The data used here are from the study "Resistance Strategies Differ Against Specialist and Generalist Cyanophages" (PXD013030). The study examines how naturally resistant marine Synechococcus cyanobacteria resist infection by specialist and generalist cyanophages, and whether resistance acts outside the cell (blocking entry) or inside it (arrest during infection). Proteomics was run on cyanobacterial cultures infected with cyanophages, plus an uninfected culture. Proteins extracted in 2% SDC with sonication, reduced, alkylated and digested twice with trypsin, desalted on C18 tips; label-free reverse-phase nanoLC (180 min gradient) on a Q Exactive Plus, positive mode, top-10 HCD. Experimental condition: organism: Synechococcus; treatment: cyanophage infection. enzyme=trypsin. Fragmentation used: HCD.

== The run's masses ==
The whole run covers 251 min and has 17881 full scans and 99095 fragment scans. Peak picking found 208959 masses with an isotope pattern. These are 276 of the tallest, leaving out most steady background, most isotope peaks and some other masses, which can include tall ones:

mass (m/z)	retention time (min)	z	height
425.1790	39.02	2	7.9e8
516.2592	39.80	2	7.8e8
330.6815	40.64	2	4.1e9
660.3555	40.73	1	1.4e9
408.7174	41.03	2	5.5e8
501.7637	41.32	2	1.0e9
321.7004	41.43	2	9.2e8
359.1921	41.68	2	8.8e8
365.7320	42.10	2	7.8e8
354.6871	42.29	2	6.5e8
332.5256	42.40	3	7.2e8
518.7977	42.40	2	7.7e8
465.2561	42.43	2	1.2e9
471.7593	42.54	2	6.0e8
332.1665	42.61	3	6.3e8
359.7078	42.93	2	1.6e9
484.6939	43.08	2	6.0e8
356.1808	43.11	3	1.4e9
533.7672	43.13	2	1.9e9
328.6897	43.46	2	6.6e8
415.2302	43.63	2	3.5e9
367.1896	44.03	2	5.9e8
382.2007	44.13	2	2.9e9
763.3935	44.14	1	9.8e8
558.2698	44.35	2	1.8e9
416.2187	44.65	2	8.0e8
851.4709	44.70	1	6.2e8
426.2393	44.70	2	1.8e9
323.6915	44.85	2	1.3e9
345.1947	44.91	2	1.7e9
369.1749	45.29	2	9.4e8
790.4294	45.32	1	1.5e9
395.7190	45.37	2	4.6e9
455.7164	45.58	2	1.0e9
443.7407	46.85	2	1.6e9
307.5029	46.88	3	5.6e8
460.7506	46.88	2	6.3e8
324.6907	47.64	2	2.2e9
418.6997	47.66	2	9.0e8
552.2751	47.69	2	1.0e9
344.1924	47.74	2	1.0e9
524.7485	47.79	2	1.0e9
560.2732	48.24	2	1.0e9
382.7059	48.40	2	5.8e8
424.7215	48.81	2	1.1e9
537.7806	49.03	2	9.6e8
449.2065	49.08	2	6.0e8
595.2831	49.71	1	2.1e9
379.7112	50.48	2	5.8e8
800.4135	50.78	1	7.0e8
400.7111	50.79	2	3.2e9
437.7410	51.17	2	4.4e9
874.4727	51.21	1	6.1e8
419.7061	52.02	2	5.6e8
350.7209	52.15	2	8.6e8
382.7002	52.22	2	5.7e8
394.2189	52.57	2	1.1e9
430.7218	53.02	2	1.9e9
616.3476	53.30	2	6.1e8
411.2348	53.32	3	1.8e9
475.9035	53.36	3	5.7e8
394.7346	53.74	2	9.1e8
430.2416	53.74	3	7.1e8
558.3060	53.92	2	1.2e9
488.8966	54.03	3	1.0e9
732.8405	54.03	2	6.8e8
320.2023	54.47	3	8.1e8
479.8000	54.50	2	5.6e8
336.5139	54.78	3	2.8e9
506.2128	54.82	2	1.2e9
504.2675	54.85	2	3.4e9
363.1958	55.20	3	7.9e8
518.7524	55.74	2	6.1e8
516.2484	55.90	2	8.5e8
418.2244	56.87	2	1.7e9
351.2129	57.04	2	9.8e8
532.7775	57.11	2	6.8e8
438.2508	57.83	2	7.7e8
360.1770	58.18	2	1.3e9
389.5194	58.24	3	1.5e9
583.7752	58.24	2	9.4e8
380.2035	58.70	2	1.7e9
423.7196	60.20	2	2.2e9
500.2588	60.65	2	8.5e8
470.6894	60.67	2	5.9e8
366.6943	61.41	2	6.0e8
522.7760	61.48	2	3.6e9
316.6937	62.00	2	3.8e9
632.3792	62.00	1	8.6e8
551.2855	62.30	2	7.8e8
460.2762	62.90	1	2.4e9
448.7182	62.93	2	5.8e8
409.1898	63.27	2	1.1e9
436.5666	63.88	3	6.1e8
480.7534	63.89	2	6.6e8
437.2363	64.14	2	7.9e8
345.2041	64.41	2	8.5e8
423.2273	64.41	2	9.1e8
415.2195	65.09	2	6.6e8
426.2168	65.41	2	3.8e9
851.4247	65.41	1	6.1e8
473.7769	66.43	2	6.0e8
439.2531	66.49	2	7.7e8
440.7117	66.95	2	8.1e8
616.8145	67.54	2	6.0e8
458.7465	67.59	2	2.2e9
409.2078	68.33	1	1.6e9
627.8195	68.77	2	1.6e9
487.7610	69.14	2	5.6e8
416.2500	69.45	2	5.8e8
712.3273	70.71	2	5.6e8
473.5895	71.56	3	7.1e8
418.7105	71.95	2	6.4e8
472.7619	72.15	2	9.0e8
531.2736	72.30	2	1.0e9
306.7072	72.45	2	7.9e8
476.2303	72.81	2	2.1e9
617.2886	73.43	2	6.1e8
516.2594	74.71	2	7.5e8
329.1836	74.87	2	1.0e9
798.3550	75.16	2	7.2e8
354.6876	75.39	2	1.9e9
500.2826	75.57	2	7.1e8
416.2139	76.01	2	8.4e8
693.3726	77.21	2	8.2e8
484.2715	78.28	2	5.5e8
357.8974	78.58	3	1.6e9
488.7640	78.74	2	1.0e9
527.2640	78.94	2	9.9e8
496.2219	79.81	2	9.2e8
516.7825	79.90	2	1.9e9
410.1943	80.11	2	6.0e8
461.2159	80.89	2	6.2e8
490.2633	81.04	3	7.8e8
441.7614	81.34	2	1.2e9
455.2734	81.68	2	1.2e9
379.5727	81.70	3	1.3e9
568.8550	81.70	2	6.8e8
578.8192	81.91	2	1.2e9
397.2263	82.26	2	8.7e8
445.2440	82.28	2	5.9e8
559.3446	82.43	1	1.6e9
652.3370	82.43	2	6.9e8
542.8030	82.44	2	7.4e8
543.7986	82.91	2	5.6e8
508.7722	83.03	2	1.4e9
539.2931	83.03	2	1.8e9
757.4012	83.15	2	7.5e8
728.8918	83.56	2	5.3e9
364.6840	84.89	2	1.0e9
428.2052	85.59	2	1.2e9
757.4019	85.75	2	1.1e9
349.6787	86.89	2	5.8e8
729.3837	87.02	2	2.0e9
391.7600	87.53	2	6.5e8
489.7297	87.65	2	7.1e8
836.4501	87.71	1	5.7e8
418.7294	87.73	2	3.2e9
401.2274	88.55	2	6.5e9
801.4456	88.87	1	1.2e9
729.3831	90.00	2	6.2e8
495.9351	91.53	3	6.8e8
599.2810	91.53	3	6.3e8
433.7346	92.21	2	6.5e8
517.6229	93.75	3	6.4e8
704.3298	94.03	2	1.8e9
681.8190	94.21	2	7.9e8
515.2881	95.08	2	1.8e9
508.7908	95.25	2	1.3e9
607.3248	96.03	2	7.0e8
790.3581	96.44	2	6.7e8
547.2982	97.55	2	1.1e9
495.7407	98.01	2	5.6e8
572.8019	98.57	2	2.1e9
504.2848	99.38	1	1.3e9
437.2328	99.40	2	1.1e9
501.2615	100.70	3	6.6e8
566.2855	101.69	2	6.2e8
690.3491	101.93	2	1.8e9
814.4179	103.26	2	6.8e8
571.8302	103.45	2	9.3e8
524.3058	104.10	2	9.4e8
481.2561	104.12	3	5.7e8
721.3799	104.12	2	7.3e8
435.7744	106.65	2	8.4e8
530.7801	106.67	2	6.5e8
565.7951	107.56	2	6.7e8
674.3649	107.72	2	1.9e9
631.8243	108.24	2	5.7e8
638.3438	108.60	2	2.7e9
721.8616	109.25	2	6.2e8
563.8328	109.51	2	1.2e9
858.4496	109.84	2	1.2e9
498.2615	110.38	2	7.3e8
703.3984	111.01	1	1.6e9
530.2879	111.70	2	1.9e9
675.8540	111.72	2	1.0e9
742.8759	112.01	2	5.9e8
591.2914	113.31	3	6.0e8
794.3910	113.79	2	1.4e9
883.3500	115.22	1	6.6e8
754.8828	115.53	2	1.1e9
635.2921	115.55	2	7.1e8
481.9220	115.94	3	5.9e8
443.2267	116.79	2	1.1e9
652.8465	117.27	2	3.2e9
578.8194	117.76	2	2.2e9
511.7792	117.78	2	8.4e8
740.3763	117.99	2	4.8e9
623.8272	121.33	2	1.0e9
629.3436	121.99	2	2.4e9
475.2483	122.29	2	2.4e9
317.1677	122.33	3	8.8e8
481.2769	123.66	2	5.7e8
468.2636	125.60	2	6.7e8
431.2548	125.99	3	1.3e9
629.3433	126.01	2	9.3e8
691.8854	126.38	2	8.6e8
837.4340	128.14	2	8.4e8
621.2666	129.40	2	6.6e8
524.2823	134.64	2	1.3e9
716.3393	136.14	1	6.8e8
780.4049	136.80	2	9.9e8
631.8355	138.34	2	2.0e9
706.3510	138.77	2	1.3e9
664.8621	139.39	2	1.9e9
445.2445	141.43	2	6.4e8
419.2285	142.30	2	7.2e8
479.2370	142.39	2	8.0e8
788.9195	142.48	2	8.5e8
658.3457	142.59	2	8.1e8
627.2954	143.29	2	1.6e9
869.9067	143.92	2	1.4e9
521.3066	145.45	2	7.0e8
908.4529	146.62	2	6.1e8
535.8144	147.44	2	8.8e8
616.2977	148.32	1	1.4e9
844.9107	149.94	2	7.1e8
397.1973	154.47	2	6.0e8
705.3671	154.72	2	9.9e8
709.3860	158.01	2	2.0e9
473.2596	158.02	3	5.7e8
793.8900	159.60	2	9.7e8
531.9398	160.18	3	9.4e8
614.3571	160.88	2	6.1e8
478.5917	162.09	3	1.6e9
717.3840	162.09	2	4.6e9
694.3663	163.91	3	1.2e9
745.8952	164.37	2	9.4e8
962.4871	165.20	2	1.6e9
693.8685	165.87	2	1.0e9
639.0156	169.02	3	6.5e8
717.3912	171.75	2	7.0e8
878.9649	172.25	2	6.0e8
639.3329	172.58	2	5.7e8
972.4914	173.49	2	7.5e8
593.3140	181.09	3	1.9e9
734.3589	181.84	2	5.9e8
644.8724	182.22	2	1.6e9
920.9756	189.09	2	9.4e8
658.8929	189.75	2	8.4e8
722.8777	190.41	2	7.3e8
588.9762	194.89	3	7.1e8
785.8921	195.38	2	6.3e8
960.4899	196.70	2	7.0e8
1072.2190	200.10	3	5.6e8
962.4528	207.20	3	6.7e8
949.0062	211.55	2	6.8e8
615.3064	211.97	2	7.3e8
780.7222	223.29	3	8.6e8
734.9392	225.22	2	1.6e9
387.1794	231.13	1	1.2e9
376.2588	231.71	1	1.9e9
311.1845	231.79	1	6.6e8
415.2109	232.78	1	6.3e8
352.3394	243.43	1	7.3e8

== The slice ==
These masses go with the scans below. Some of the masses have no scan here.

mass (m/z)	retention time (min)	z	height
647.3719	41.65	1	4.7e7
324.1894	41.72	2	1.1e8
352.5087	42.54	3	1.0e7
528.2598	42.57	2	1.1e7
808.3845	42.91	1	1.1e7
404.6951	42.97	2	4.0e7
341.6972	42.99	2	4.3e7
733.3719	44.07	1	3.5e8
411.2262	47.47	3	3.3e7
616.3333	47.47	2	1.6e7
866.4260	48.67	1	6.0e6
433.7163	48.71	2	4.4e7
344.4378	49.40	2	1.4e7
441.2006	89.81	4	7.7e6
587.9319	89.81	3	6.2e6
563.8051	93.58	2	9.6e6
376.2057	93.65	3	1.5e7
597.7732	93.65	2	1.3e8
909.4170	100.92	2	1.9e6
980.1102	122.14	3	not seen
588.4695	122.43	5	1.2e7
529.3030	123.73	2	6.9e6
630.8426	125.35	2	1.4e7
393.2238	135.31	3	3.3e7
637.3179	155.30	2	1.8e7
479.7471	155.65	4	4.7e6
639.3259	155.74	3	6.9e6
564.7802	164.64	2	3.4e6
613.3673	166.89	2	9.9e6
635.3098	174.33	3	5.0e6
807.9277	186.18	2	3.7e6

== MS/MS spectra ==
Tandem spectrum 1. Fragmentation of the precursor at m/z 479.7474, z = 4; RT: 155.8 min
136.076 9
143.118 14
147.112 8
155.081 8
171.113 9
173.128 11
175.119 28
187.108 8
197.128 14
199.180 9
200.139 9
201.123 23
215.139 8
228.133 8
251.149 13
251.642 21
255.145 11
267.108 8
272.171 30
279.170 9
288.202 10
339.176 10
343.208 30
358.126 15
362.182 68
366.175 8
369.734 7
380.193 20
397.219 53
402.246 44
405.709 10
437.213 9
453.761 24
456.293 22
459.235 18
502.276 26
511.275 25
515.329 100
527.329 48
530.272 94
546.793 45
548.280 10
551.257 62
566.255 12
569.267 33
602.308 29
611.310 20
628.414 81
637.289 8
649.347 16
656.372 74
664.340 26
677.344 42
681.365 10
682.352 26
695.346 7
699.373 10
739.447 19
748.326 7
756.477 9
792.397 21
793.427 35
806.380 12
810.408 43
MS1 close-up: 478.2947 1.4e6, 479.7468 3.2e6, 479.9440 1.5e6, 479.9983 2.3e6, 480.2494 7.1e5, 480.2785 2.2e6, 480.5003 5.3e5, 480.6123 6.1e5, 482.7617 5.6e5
Interpretation: EIHPAFEADLHEALAPR (near certain, 99%)
Identified fragments:
175.12: y1
215.14: a2
251.15: internal IH
255.15: y2-NH3
267.11: internal HE
272.17: y2
339.18: b6-H2O^2
343.21: y3
362.18: b3-H2O
366.18: internal DLH
380.19: b3
397.22: y7^2
437.21: internal ADLH
453.76: y8^2
456.29: y4
459.24: b4-H2O
511.28: y9^2
527.33: y5
530.27: b5-H2O
546.79: y10^2
548.28: b5
602.31: y11-H2O^2
611.31: y11^2
656.37: y6
677.34: b6-H2O
695.35: b6
793.43: y7
806.38: b7-H2O

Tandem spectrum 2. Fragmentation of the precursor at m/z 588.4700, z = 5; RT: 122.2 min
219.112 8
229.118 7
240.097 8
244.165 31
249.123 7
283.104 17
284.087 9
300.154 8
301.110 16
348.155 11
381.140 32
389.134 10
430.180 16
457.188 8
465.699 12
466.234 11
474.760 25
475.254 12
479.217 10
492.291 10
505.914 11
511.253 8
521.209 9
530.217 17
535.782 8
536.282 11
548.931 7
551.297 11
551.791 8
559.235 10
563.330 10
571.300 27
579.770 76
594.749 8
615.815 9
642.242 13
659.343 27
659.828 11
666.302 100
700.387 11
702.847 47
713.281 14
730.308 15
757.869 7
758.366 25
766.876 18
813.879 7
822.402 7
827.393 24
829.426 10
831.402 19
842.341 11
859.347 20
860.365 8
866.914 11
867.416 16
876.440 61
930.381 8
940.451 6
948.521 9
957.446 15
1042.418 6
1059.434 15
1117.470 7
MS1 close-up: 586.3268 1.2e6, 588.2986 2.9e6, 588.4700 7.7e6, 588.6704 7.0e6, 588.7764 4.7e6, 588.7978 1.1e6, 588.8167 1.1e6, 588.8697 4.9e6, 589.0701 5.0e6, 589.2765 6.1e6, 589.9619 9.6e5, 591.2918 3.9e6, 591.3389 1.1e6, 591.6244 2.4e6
Interpretation: QDRDSGAEAEFAEQSSESK(+57.02)EHAGLFR (likely, 65%); alternatively something unlisted (long shot, 35%)
Identified fragments:
348.16: internal AEF
430.18: b8^2
457.19: b9-NH3^2
465.70: b9^2
492.29: y4
521.21: b10-H2O^2
530.22: b10^2
551.30: y9^2
563.33: y5
594.75: b11-H2O^2
615.82: y10^2
642.24: b6-NH3
700.39: y6
702.85: y12^2
713.28: b7-NH3
730.31: b7
757.87: y13-H2O^2
758.37: y13-NH3^2
766.88: y13^2
822.40: y14-H2O^2
829.43: y7
831.40: y14^2
859.35: b8
866.91: y15^2
867.42: y15^2 iso1
930.38: b9
940.45: y16^2
1042.42: b10-NH3
1059.43: b10

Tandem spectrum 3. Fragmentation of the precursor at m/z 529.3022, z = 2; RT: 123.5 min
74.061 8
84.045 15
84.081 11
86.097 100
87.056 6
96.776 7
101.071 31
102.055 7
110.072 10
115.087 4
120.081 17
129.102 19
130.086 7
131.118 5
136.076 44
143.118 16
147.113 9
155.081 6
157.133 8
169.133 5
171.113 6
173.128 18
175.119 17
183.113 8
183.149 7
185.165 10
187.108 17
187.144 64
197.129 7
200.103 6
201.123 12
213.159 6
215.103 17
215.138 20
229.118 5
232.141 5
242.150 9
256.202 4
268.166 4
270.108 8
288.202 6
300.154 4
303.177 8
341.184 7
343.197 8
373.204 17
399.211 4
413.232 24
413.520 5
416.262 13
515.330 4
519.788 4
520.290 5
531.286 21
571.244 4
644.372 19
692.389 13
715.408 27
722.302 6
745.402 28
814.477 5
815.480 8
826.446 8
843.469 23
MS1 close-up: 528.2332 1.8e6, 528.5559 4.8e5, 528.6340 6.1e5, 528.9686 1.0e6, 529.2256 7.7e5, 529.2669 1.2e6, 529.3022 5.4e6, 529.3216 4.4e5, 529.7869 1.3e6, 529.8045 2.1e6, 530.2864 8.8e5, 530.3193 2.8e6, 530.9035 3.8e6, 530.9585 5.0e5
Interpretation: TLQAIDLAGR (near certain, 99%)
Identified fragments:
74.06: a1
84.05: immonium Q-NH3
86.10: immonium L/I
101.07: immonium Q
175.12: y1
187.14: a2
197.13: b2-H2O
200.10: internal QA
201.12: internal ID-CO
215.14: b2
229.12: internal ID
232.14: y2
242.15: internal LQ
300.15: internal AID
303.18: y3
343.20: b3
413.23: y8-H2O^2
416.26: y4
531.29: y5
644.37: y6
715.41: y7
826.45: y8-NH3
843.47: y8

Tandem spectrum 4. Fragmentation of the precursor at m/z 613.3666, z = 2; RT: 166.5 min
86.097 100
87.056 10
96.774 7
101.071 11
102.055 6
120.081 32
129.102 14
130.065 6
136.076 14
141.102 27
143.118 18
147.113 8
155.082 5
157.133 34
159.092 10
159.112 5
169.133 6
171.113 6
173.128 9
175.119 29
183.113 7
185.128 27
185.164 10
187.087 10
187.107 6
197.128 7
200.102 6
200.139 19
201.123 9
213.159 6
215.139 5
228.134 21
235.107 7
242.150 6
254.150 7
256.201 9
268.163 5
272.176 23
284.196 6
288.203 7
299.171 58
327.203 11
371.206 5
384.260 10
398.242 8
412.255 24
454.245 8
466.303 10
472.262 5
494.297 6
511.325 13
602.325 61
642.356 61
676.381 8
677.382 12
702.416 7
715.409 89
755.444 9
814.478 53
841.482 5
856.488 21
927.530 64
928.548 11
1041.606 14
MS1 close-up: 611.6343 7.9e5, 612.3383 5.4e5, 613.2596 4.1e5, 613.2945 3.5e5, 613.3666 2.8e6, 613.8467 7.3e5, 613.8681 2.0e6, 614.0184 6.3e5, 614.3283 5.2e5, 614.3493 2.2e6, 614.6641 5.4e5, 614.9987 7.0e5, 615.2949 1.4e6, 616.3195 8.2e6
Interpretation: ALNLVLGQIER (near certain, 99%)
Identified fragments:
86.10: immonium L/I
87.06: immonium N
101.07: immonium Q
102.06: immonium E
143.12: internal LG-CO
157.13: a2
171.11: internal LG
175.12: y1
185.13: b2
185.16: internal LV-CO
200.14: internal LN-CO
213.16: internal LV
228.13: internal LN
242.15: internal QI
299.17: b3
327.20: internal NLV
384.26: a4
398.24: internal VLGQ
412.26: b4
494.30: b5-NH3
511.33: b5
602.33: y5
715.41: y6
814.48: y7
1041.61: y9

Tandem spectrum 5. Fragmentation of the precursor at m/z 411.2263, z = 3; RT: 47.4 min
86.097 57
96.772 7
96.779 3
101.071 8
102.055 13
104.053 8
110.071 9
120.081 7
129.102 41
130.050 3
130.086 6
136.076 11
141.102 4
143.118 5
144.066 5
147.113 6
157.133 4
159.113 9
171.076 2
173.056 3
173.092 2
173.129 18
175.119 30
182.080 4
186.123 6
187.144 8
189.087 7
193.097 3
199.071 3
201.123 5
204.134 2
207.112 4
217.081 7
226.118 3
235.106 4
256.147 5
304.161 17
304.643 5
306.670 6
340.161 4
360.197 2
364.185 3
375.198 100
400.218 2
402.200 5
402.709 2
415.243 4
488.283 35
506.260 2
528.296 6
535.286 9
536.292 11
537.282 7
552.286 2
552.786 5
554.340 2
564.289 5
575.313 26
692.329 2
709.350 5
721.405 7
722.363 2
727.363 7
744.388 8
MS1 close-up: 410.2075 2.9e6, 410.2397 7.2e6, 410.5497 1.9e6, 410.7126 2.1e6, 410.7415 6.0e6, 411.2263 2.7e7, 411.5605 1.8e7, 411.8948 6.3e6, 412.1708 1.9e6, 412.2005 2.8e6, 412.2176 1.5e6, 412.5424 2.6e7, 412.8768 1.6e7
Interpretation: KKVGDESLAER (near certain, 99%)
Identified fragments:
86.10: immonium L/I
102.06: immonium E
129.10: b2^2
173.06: internal GD
173.13: internal SL-CO
175.12: y1
189.09: internal ES-CO
199.07: internal ES-H2O
201.12: internal SL
217.08: internal ES
256.15: b5-NH3^2
304.16: y2
364.19: b7-NH3^2
375.20: y3
400.22: internal KVGD
488.28: y4
552.29: y10^2
575.31: y5
727.36: b7-NH3
744.39: b7

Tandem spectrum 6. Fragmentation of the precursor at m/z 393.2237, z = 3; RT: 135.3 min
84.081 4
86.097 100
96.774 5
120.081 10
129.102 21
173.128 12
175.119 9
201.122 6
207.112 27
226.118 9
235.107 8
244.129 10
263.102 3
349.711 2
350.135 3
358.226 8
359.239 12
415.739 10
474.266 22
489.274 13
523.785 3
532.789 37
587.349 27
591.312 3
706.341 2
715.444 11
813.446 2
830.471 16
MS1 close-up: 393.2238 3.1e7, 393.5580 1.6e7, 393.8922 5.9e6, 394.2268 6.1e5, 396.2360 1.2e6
Interpretation: no confident match

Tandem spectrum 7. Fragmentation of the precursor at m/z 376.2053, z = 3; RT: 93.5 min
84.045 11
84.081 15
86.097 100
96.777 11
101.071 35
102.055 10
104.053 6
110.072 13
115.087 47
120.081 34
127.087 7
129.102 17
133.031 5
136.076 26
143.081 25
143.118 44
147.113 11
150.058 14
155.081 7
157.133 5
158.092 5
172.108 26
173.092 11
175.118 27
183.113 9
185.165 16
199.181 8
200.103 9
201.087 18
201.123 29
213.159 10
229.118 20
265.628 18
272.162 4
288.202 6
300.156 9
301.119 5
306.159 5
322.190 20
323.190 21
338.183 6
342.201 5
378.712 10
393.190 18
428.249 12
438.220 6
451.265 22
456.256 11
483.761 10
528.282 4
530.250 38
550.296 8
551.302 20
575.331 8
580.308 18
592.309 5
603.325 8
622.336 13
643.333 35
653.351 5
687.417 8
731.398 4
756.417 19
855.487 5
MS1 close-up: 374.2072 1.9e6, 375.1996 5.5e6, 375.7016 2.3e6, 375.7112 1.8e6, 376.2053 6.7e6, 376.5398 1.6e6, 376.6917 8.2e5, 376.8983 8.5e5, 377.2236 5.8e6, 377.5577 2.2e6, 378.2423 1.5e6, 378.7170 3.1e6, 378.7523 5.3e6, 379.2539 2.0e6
Interpretation: AAEVILHSMR (near certain, 99%)
Identified fragments:
84.05: immonium E-H2O
86.10: immonium L/I
102.06: immonium E
104.05: immonium M
110.07: immonium H
115.09: a2
143.08: b2
158.09: y1-NH3
175.12: y1
265.63: y4^2
300.16: internal AEV
306.16: y2
338.18: internal LHS
342.20: internal EVI
378.71: y6^2
393.19: y3
428.25: y7^2
451.27: internal ILHS
483.76: y8-H2O^2
528.28: y9^2
530.25: y4
643.33: y5
756.42: y6
855.49: y7

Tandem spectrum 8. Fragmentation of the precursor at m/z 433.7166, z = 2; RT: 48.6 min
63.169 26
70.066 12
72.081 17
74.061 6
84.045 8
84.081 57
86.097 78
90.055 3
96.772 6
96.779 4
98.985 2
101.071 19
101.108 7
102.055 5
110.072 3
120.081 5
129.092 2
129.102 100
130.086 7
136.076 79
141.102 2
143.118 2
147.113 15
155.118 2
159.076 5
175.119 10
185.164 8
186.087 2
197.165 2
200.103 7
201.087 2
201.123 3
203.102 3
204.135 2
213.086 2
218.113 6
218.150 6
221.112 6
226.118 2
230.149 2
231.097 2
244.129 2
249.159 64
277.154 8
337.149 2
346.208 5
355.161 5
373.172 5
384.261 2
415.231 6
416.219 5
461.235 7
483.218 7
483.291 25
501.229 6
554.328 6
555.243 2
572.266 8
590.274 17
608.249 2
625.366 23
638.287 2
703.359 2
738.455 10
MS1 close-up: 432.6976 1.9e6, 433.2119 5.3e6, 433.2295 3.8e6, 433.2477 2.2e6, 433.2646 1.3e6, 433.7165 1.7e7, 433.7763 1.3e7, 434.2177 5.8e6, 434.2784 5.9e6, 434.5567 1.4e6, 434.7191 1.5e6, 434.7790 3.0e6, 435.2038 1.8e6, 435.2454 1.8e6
Interpretation: YIEDKQA (near certain, 99%)
Identified fragments:
84.05: immonium E-H2O
84.08: immonium K-NH3
86.10: immonium L/I
90.06: y1
101.07: immonium Q
101.11: immonium K
102.06: immonium E
136.08: immonium Y
200.10: y2-H2O
201.09: y2-NH3
218.11: y2
249.16: a2
277.15: b2
346.21: y3
355.16: internal EDK-H2O
373.17: internal EDK
461.24: y4
501.23: internal EDKQ
572.27: y5-H2O
590.27: y5
703.36: y6
Probably mixed in: KLAAPPAAK, 2+, precursor 433.78. Ions: y1 147.11, y2 218.15, b4 384.26, y5 483.29, y6 554.33, y7 625.37, y8 738.46

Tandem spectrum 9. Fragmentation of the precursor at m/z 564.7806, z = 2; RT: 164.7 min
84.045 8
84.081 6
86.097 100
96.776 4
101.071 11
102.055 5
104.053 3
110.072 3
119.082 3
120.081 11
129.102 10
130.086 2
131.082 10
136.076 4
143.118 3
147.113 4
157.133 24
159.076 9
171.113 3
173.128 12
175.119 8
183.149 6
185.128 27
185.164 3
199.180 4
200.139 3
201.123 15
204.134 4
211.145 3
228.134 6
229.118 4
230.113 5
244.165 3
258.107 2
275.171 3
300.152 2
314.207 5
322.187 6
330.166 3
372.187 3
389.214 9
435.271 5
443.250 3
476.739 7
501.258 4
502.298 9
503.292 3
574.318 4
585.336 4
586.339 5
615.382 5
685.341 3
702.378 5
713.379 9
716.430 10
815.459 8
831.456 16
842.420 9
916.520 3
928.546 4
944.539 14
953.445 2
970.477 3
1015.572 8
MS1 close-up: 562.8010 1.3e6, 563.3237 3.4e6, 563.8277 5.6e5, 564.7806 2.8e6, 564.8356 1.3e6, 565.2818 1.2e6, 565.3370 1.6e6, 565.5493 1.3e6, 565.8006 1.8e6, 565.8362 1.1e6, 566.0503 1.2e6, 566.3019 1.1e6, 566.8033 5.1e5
Interpretation: SAQEFMIFR (likely, 80%); alternatively something unlisted (long shot, 20%)
Identified fragments:
84.05: immonium E-H2O
86.10: immonium L/I
101.07: immonium Q
102.06: immonium E
104.05: immonium M
120.08: immonium F
131.08: a2
159.08: b2
175.12: y1
322.19: y2
435.27: y3
476.74: y7-H2O^2
713.38: y5
842.42: y6
953.45: y7-NH3
970.48: y7

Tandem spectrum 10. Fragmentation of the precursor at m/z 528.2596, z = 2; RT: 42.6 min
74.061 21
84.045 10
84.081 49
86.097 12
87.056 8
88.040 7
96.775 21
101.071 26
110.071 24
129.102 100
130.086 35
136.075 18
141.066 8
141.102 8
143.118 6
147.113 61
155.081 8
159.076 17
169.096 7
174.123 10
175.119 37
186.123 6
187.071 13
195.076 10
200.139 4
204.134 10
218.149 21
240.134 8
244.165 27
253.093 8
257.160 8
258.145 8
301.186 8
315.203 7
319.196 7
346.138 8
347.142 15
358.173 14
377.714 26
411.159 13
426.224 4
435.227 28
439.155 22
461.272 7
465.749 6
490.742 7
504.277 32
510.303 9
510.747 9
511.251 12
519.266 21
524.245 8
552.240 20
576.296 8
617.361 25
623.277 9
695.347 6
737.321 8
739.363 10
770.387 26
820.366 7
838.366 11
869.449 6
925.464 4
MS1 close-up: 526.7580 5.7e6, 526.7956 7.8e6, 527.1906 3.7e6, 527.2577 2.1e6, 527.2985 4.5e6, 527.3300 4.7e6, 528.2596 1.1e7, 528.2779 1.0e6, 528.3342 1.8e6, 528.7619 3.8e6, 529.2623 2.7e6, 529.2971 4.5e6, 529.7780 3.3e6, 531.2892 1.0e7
Interpretation: GEDHIANTAK (near certain, 99%)
Identified fragments:
74.06: immonium T
84.05: immonium E-H2O
84.08: immonium K-NH3
86.10: immonium L/I
87.06: immonium N
88.04: immonium D
110.07: immonium H
129.10: y1-H2O
130.09: y1-NH3
147.11: y1
159.08: a2
187.07: b2
200.14: y2-H2O
218.15: y2
301.19: y3-H2O
319.20: y3
358.17: internal ANTA
377.71: y7^2
411.16: a4
426.22: y8-H2O^2
435.23: y8^2
439.16: b4
490.74: y9-H2O^2
504.28: y5
524.25: a5
552.24: b5
617.36: y6
623.28: b6
737.32: b7
838.37: b8
869.45: y8

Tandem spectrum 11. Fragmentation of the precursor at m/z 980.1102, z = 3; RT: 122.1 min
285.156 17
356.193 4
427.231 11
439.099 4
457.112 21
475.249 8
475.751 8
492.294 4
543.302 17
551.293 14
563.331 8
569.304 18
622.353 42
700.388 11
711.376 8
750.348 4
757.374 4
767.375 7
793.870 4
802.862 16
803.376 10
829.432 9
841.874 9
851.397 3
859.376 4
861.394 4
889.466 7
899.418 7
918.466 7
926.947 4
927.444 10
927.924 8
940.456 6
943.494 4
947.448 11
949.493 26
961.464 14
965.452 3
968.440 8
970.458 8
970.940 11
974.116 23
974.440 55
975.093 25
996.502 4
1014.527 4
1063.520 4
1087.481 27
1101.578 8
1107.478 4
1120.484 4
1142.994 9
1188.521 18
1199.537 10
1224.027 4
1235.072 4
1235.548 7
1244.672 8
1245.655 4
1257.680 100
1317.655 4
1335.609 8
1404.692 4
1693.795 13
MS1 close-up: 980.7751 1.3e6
Interpretation: QDRDSGAEAEFAEQSSESK(+57.02)EHAGLFR (toss-up, 40%); alternatively something unlisted (toss-up, 60%)
Identified fragments:
492.29: y4
551.29: y9^2
563.33: y5
700.39: y6
829.43: y7
940.46: y16^2
974.12: precursor-H2O^3
974.44: precursor-NH3^3
1101.58: y9
1188.52: b21^2
1224.03: b22^2
1317.66: y11
1404.69: y12

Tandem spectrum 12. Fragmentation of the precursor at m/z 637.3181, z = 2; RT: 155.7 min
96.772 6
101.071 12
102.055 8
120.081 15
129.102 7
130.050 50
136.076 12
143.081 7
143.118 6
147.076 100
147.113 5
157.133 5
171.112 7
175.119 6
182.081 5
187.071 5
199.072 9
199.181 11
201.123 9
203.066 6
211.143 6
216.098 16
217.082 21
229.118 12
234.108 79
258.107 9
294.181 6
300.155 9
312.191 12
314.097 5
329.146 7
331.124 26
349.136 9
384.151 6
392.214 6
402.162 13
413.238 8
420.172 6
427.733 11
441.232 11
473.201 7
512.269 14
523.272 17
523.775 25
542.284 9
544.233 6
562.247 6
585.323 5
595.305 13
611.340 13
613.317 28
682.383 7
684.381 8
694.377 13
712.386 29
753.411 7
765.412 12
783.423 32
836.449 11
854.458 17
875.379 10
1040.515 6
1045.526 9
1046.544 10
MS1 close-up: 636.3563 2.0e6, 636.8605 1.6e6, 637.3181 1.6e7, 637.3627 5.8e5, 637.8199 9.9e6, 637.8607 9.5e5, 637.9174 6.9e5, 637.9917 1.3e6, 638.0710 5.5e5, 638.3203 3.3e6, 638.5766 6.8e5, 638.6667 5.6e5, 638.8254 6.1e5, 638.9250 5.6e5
Interpretation: TPLTEAVAAADSQ (near certain, 99%)
Identified fragments:
101.07: immonium Q
102.06: immonium E
130.05: y1-NH3
143.08: internal AA
147.08: y1
171.11: a2
187.07: internal AD
203.07: internal DS
211.14: internal PL
216.10: y2-H2O
217.08: y2-NH3
234.11: y2
258.11: internal AAD
294.18: b3-H2O
300.16: internal EAV
312.19: b3
329.15: internal AAAD
331.12: y3-H2O
349.14: y3
402.16: y4-H2O
413.24: b4
420.17: y4
441.23: internal PLTE
473.20: y5-H2O
512.27: internal PLTEA
542.28: b5
544.23: y6-H2O
562.25: y6
585.32: a6
595.31: b6-H2O
611.34: internal PLTEAV
613.32: b6
694.38: b7-H2O
712.39: b7
765.41: b8-H2O
783.42: b8
836.45: b9-H2O
854.46: b9
1040.52: b11

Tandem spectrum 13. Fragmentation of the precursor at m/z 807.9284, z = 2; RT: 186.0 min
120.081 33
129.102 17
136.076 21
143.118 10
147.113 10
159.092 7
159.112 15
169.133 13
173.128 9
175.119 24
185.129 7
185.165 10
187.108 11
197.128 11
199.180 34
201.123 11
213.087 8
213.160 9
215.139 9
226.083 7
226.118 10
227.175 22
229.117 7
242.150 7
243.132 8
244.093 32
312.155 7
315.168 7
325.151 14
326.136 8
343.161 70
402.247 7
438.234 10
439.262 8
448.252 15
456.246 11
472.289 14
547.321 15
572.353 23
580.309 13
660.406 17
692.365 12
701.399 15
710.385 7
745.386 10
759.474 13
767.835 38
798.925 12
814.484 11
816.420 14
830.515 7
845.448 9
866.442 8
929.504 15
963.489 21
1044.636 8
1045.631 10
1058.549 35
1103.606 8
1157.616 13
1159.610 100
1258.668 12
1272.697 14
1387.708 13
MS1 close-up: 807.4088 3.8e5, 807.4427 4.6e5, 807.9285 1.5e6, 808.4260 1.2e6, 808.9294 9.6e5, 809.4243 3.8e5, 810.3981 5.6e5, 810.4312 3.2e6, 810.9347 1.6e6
Interpretation: QDVLPVFASADSPLR (near certain, 99%)
Identified fragments:
120.08: immonium F
169.13: internal PV-CO
175.12: y1
185.17: internal VL-CO
197.13: internal PV
213.16: internal VL
226.08: b2-H2O
244.09: b2
315.17: a3
325.15: b3-H2O
326.14: b3-NH3
343.16: b3
438.23: b4-H2O
456.25: b4
472.29: y4
580.31: y11^2
745.39: y7
798.93: precursor-H2O^2
816.42: y8
963.49: y9
1159.61: y11
1272.70: y12

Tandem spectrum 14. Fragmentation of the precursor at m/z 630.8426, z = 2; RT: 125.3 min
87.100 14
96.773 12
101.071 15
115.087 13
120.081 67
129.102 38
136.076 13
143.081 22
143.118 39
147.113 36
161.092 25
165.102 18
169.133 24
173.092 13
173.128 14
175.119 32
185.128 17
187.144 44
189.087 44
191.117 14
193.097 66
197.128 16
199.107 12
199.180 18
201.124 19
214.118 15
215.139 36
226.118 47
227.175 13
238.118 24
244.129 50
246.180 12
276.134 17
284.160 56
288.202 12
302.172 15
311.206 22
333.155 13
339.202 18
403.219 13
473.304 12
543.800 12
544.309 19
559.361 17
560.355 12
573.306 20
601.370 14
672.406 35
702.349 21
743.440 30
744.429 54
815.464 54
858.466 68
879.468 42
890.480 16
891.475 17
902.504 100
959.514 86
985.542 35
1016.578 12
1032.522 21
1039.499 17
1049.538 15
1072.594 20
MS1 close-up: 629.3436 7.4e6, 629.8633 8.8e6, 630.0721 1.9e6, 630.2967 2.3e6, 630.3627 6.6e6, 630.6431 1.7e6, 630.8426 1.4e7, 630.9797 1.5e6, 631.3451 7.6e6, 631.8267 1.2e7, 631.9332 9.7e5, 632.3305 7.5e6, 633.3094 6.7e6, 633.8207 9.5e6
Interpretation: TSLTDAAQQVVK (near certain, 99%)
Identified fragments:
101.07: immonium Q
129.10: y1-H2O
147.11: y1
161.09: a2
189.09: b2
246.18: y2
284.16: b3-H2O
302.17: b3
403.22: b4
473.30: y4
601.37: y5
672.41: y6
743.44: y7
858.47: y8
959.51: y9
1072.59: y10

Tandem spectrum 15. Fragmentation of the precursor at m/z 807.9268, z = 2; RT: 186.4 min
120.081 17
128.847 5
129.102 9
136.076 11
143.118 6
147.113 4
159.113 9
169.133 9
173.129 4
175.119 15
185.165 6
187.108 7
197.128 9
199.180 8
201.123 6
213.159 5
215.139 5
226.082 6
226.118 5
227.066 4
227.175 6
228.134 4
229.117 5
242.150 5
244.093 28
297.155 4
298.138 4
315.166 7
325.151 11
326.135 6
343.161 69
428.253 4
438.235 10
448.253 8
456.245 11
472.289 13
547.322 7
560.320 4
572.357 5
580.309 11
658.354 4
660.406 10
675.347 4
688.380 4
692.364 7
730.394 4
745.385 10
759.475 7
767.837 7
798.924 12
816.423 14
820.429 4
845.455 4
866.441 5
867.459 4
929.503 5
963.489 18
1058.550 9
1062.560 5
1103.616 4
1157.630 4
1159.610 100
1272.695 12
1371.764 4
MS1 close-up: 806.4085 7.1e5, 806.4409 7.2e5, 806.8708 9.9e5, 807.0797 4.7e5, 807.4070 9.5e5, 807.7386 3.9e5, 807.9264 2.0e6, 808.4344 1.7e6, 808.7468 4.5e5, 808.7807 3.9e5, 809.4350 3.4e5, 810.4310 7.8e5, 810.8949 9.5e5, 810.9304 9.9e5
Same precursor as scan 13 and at about the same time. Recurring here: that scan's y1, y4, y7, y8, y9, y11, y11^2 and y12.
Interpretation: QDVLPVFASADSPLR (near certain, 99%)
Identified fragments:
120.08: immonium F
169.13: internal PV-CO
175.12: y1
185.17: internal VL-CO
197.13: internal PV
213.16: internal VL
226.08: b2-H2O
227.07: b2-NH3
244.09: b2
315.17: a3
325.15: b3-H2O
326.14: b3-NH3
343.16: b3
428.25: a4
438.24: b4-H2O
456.25: b4
472.29: y4
580.31: y11^2
658.35: y6
745.39: y7
798.92: precursor-H2O^2
816.42: y8
963.49: y9
1062.56: y10
1159.61: y11
1272.70: y12
1371.76: y13

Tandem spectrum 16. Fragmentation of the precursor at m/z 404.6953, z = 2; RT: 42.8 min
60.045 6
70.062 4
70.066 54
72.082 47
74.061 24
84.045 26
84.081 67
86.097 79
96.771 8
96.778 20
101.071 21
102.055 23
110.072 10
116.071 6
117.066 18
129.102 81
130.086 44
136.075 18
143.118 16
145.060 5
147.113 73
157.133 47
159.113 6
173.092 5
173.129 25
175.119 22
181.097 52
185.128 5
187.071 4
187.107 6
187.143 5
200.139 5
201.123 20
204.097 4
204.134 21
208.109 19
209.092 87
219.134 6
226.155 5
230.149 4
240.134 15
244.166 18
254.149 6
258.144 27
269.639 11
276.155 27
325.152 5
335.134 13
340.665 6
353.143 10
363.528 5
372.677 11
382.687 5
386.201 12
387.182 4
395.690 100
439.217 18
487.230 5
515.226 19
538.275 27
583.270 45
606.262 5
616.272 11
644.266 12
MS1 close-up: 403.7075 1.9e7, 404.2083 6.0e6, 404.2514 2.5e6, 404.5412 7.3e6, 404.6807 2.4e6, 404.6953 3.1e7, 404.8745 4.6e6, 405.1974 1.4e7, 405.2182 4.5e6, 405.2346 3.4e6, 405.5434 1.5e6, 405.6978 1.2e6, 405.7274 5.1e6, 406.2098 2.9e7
Interpretation: QPGSYEK (very likely, 95%)
Identified fragments:
60.05: immonium S
70.07: immonium P
84.05: immonium E-H2O
84.08: immonium K-NH3
101.07: a1
102.06: immonium E
117.07: internal GS-CO
129.10: y1-H2O
130.09: y1-NH3
136.08: immonium Y
145.06: internal GS
147.11: y1
208.11: b2-H2O
209.09: b2-NH3
258.14: y2-H2O
276.16: y2
340.67: y6^2
353.14: b4-NH3
395.69: precursor-H2O^2
439.22: y3
515.23: b5-H2O
583.27: y5
644.27: b6-H2O

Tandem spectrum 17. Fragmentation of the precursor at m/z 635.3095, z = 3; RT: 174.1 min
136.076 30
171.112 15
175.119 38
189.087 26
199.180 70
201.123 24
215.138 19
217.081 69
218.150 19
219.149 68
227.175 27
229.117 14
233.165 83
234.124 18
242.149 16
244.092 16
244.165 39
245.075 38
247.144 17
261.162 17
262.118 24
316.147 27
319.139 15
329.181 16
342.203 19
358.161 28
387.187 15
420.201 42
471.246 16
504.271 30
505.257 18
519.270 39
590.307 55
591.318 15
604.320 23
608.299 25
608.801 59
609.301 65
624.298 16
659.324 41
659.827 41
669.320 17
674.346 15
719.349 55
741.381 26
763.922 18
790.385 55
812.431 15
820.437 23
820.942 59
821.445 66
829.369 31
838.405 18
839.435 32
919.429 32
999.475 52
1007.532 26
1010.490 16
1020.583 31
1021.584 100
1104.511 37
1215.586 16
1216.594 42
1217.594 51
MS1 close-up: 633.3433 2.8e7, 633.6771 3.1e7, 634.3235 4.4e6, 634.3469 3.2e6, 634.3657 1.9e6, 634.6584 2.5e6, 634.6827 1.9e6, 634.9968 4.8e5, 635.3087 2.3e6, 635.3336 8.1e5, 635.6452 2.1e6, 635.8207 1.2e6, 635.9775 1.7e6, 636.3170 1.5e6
Interpretation: SEVAAGTALGQEAEAVMNR (near certain, 99%)
Identified fragments:
175.12: y1
189.09: a2
217.08: b2
242.15: internal VAA
316.15: b3
387.19: b4
420.20: y3
519.27: y4
590.31: y5
609.30: y11^2
669.32: b8-H2O
719.35: y6
790.39: y7
919.43: y8
1104.51: y10
1217.59: y11
Probably mixed in: LLDEITPDYVHVMAAGR, 3+, precursor 633.99. Ions: b2 227.18, b3 342.20, b4 471.25, y5 505.26, y6 604.32, y7 741.38, y11 1215.59

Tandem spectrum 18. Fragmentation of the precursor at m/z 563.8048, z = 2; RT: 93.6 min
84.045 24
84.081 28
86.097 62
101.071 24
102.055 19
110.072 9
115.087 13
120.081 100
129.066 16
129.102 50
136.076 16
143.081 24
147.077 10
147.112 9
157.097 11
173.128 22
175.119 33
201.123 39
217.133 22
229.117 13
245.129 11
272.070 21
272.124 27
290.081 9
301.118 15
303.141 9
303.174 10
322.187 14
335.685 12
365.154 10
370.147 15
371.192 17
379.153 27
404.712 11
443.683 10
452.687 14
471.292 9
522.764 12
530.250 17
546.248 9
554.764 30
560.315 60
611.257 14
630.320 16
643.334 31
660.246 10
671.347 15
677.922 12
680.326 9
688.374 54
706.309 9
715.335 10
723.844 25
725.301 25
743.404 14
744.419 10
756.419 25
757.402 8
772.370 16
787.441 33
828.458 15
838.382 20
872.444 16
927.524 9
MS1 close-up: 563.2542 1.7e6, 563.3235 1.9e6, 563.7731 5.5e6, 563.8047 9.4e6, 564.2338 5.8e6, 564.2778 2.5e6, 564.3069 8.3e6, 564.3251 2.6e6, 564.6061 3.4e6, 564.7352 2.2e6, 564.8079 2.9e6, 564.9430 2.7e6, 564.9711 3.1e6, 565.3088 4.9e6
The same neutral mass as scan 7, in a different charge state and at about the same time. The peaks in common include that scan's b2, y1, y4, y5 and y6.
Interpretation: AAEVILHSMR (near certain, 99%)
Identified fragments:
84.05: immonium E-H2O
86.10: immonium L/I
102.06: immonium E
110.07: immonium H
115.09: a2
143.08: b2
175.12: y1
272.12: b3
371.19: b4
530.25: y4
643.33: y5
756.42: y6

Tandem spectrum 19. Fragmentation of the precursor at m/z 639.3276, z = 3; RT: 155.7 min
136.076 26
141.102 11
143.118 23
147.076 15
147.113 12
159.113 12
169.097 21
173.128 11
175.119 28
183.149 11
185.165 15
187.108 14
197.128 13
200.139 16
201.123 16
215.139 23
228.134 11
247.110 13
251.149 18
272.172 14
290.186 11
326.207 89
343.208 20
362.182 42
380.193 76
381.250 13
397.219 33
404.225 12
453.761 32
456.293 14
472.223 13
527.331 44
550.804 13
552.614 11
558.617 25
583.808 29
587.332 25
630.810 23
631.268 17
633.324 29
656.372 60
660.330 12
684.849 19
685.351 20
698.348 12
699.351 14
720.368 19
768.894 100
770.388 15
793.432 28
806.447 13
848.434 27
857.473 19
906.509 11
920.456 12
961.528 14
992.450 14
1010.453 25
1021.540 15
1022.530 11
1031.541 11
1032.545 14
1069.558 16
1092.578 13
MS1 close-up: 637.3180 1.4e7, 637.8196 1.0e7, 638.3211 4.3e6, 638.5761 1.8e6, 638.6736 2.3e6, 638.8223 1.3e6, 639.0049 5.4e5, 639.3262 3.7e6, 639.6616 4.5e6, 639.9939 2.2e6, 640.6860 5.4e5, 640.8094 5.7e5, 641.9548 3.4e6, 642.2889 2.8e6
The same neutral mass as scan 1, at another charge and at about the same time. The peaks in common include that scan's y2, y3, y4, y5, y6, y7, y7^2 and y8^2.
Interpretation: EIHPAFEADLHEALAPR (near certain, 99%)
Identified fragments:
141.10: internal PA-CO
169.10: internal PA
175.12: y1
215.14: a2
251.15: internal IH
272.17: y2
343.21: y3
362.18: b3-H2O
380.19: b3
397.22: y7^2
453.76: y8^2
456.29: y4
527.33: y5
558.62: y15^3
630.81: b11^2
631.27: internal PAFEAD
633.32: precursor-H2O^3
656.37: y6
684.85: y12^2
685.35: y12^2 iso1
720.37: y13^2
768.89: y14^2
793.43: y7
906.51: y8
992.45: b9-H2O
1010.45: b9
1021.54: y9
1092.58: y10

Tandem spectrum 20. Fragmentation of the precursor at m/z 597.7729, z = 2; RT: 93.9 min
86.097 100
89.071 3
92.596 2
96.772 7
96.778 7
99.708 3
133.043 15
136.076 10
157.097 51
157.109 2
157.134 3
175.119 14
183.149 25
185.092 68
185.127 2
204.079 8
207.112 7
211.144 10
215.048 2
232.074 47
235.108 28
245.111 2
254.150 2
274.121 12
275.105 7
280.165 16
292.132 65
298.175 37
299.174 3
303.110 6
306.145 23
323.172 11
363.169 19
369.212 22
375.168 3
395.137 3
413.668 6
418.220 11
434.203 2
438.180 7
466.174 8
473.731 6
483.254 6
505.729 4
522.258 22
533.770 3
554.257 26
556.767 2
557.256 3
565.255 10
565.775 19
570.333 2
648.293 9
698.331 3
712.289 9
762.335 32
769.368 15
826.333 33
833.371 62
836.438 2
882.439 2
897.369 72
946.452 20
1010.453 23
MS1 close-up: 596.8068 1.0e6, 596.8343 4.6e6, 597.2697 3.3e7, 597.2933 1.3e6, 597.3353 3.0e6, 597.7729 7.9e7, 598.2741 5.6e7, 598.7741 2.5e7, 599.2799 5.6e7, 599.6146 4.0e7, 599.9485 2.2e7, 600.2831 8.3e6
Interpretation: SPIANM(+15.99)M(+15.99)GWR (near certain, 99%)
Identified fragments:
86.10: immonium L/I
157.10: a2
157.11: y1-H2O
157.13: internal IA-CO
175.12: y1
183.15: internal PI-CO
185.09: b2
185.13: internal IA
211.14: internal PI
280.17: b3-H2O
298.18: b3
369.21: b4
413.67: y6^2
418.22: y3
473.73: y8-CH4SO^2
483.25: b5
505.73: y8^2
522.26: y9-CH4SO^2
554.26: y9^2
565.26: y4
565.78: precursor-CH4SO^2
648.29: y5-CH4SO
712.29: y5
762.34: y6-CH4SO
826.33: y6
833.37: y7-CH4SO
897.37: y7
946.45: y8-CH4SO
1010.45: y8

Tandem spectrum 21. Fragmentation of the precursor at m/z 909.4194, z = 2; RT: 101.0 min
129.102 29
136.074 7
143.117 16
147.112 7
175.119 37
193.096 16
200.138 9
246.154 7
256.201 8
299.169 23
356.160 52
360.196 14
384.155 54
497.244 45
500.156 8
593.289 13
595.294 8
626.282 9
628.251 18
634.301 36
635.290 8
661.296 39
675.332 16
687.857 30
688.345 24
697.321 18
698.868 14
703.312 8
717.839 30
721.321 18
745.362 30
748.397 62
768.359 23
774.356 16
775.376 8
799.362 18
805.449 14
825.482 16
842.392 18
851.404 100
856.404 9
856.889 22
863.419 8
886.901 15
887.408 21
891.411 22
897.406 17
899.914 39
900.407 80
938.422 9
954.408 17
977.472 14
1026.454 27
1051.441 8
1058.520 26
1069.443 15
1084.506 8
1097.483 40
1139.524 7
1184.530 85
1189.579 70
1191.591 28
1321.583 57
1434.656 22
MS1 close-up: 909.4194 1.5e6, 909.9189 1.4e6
Interpretation: (+57.02)-YYLHSAEEAAEHNAR (very likely, 90%)
Identified fragments:
136.07: immonium Y
175.12: y1
193.10: a1
246.15: y2
356.16: a2
360.20: y3
384.16: b2
497.24: b3
634.30: b4
661.30: b11^2
697.32: y6
703.31: b5-H2O
717.84: y13^2
721.32: b5
768.36: y7
774.36: b6-H2O
799.36: y14^2
897.41: y8
900.41: precursor-H2O^2
1026.45: y9
1097.48: y10
1184.53: y11
1321.58: b11
1434.66: y13

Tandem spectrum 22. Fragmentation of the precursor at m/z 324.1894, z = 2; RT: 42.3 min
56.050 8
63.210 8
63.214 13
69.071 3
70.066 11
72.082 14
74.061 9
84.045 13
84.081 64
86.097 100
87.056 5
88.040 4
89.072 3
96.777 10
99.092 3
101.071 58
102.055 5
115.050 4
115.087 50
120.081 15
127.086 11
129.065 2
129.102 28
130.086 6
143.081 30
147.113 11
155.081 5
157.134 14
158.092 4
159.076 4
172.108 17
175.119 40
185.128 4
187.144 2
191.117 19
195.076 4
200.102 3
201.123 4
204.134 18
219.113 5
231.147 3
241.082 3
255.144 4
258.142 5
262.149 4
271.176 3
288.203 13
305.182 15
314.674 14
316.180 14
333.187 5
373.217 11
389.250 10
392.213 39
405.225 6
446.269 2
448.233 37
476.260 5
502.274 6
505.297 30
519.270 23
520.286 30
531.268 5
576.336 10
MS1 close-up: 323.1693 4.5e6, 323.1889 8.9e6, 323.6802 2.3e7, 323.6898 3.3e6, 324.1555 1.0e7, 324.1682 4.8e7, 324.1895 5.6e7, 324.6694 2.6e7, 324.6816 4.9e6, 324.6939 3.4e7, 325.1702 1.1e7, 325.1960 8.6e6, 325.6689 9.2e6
Interpretation: AAISTGK (near certain, 99%)
Identified fragments:
74.06: immonium T
84.08: immonium K-NH3
86.10: immonium L/I
115.09: a2
129.10: y1-H2O
130.09: y1-NH3
143.08: b2
147.11: y1
204.13: y2
305.18: y3
392.21: y4
505.30: y5
576.34: y6

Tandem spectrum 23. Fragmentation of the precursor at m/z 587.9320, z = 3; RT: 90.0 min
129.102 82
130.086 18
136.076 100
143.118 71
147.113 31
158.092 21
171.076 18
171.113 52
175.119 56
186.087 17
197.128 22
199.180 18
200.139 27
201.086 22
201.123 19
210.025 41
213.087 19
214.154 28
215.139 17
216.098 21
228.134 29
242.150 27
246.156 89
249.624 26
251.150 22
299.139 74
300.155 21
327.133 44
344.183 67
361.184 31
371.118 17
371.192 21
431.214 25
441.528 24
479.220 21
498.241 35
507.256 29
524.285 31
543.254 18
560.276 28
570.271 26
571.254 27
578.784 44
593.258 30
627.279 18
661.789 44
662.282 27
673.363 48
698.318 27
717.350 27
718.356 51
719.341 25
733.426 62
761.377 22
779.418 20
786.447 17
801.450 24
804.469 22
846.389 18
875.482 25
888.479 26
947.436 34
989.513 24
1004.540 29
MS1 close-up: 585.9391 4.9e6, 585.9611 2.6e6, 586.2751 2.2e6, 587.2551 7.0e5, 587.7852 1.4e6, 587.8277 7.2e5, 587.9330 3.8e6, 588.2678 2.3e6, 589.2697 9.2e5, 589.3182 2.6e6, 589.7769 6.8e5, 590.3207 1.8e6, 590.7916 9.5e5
Interpretation: YYLHSAEEAAEHN(+0.98)AR (near certain, 99%)
Identified fragments:
136.08: immonium Y
158.09: y1-NH3
175.12: y1
246.16: y2
249.62: y4^2
299.14: a2
327.13: b2
361.18: y3
441.53: y12^3
479.22: y13^3
498.24: y4
593.26: y11^2
627.28: y5
661.79: y12^2
698.32: y6

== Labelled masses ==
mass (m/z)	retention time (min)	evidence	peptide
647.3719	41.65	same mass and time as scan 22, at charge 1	AAISTGK
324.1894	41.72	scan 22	AAISTGK
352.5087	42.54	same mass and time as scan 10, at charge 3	GEDHIANTAK
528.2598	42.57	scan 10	GEDHIANTAK
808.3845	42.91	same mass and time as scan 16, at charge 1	QPGSYEK
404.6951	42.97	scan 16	QPGSYEK
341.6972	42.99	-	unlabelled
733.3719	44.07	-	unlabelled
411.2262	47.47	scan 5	KKVGDESLAER
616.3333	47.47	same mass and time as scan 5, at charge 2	KKVGDESLAER
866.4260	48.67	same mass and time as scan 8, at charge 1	YIEDKQA
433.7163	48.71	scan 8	YIEDKQA
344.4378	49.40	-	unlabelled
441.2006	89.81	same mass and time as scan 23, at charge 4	YYLHSAEEAAEHN(+0.98)AR
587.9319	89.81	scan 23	YYLHSAEEAAEHN(+0.98)AR
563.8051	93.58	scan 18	AAEVILHSMR
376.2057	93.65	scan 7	AAEVILHSMR
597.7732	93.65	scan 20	SPIANM(+15.99)M(+15.99)GWR
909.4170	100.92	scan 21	(+57.02)-YYLHSAEEAAEHNAR
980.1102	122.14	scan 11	QDRDSGAEAEFAEQSSESK(+57.02)EHAGLFR (only a guess)
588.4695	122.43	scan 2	QDRDSGAEAEFAEQSSESK(+57.02)EHAGLFR (uncertain)
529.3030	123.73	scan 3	TLQAIDLAGR
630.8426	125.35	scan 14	TSLTDAAQQVVK
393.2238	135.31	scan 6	unlabelled
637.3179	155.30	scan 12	TPLTEAVAAADSQ
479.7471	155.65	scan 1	EIHPAFEADLHEALAPR
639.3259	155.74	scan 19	EIHPAFEADLHEALAPR
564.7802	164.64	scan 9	SAQEFMIFR (uncertain)
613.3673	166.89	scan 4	ALNLVLGQIER
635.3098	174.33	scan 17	SEVAAGTALGQEAEAVMNR
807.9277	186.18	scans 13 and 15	QDVLPVFASADSPLR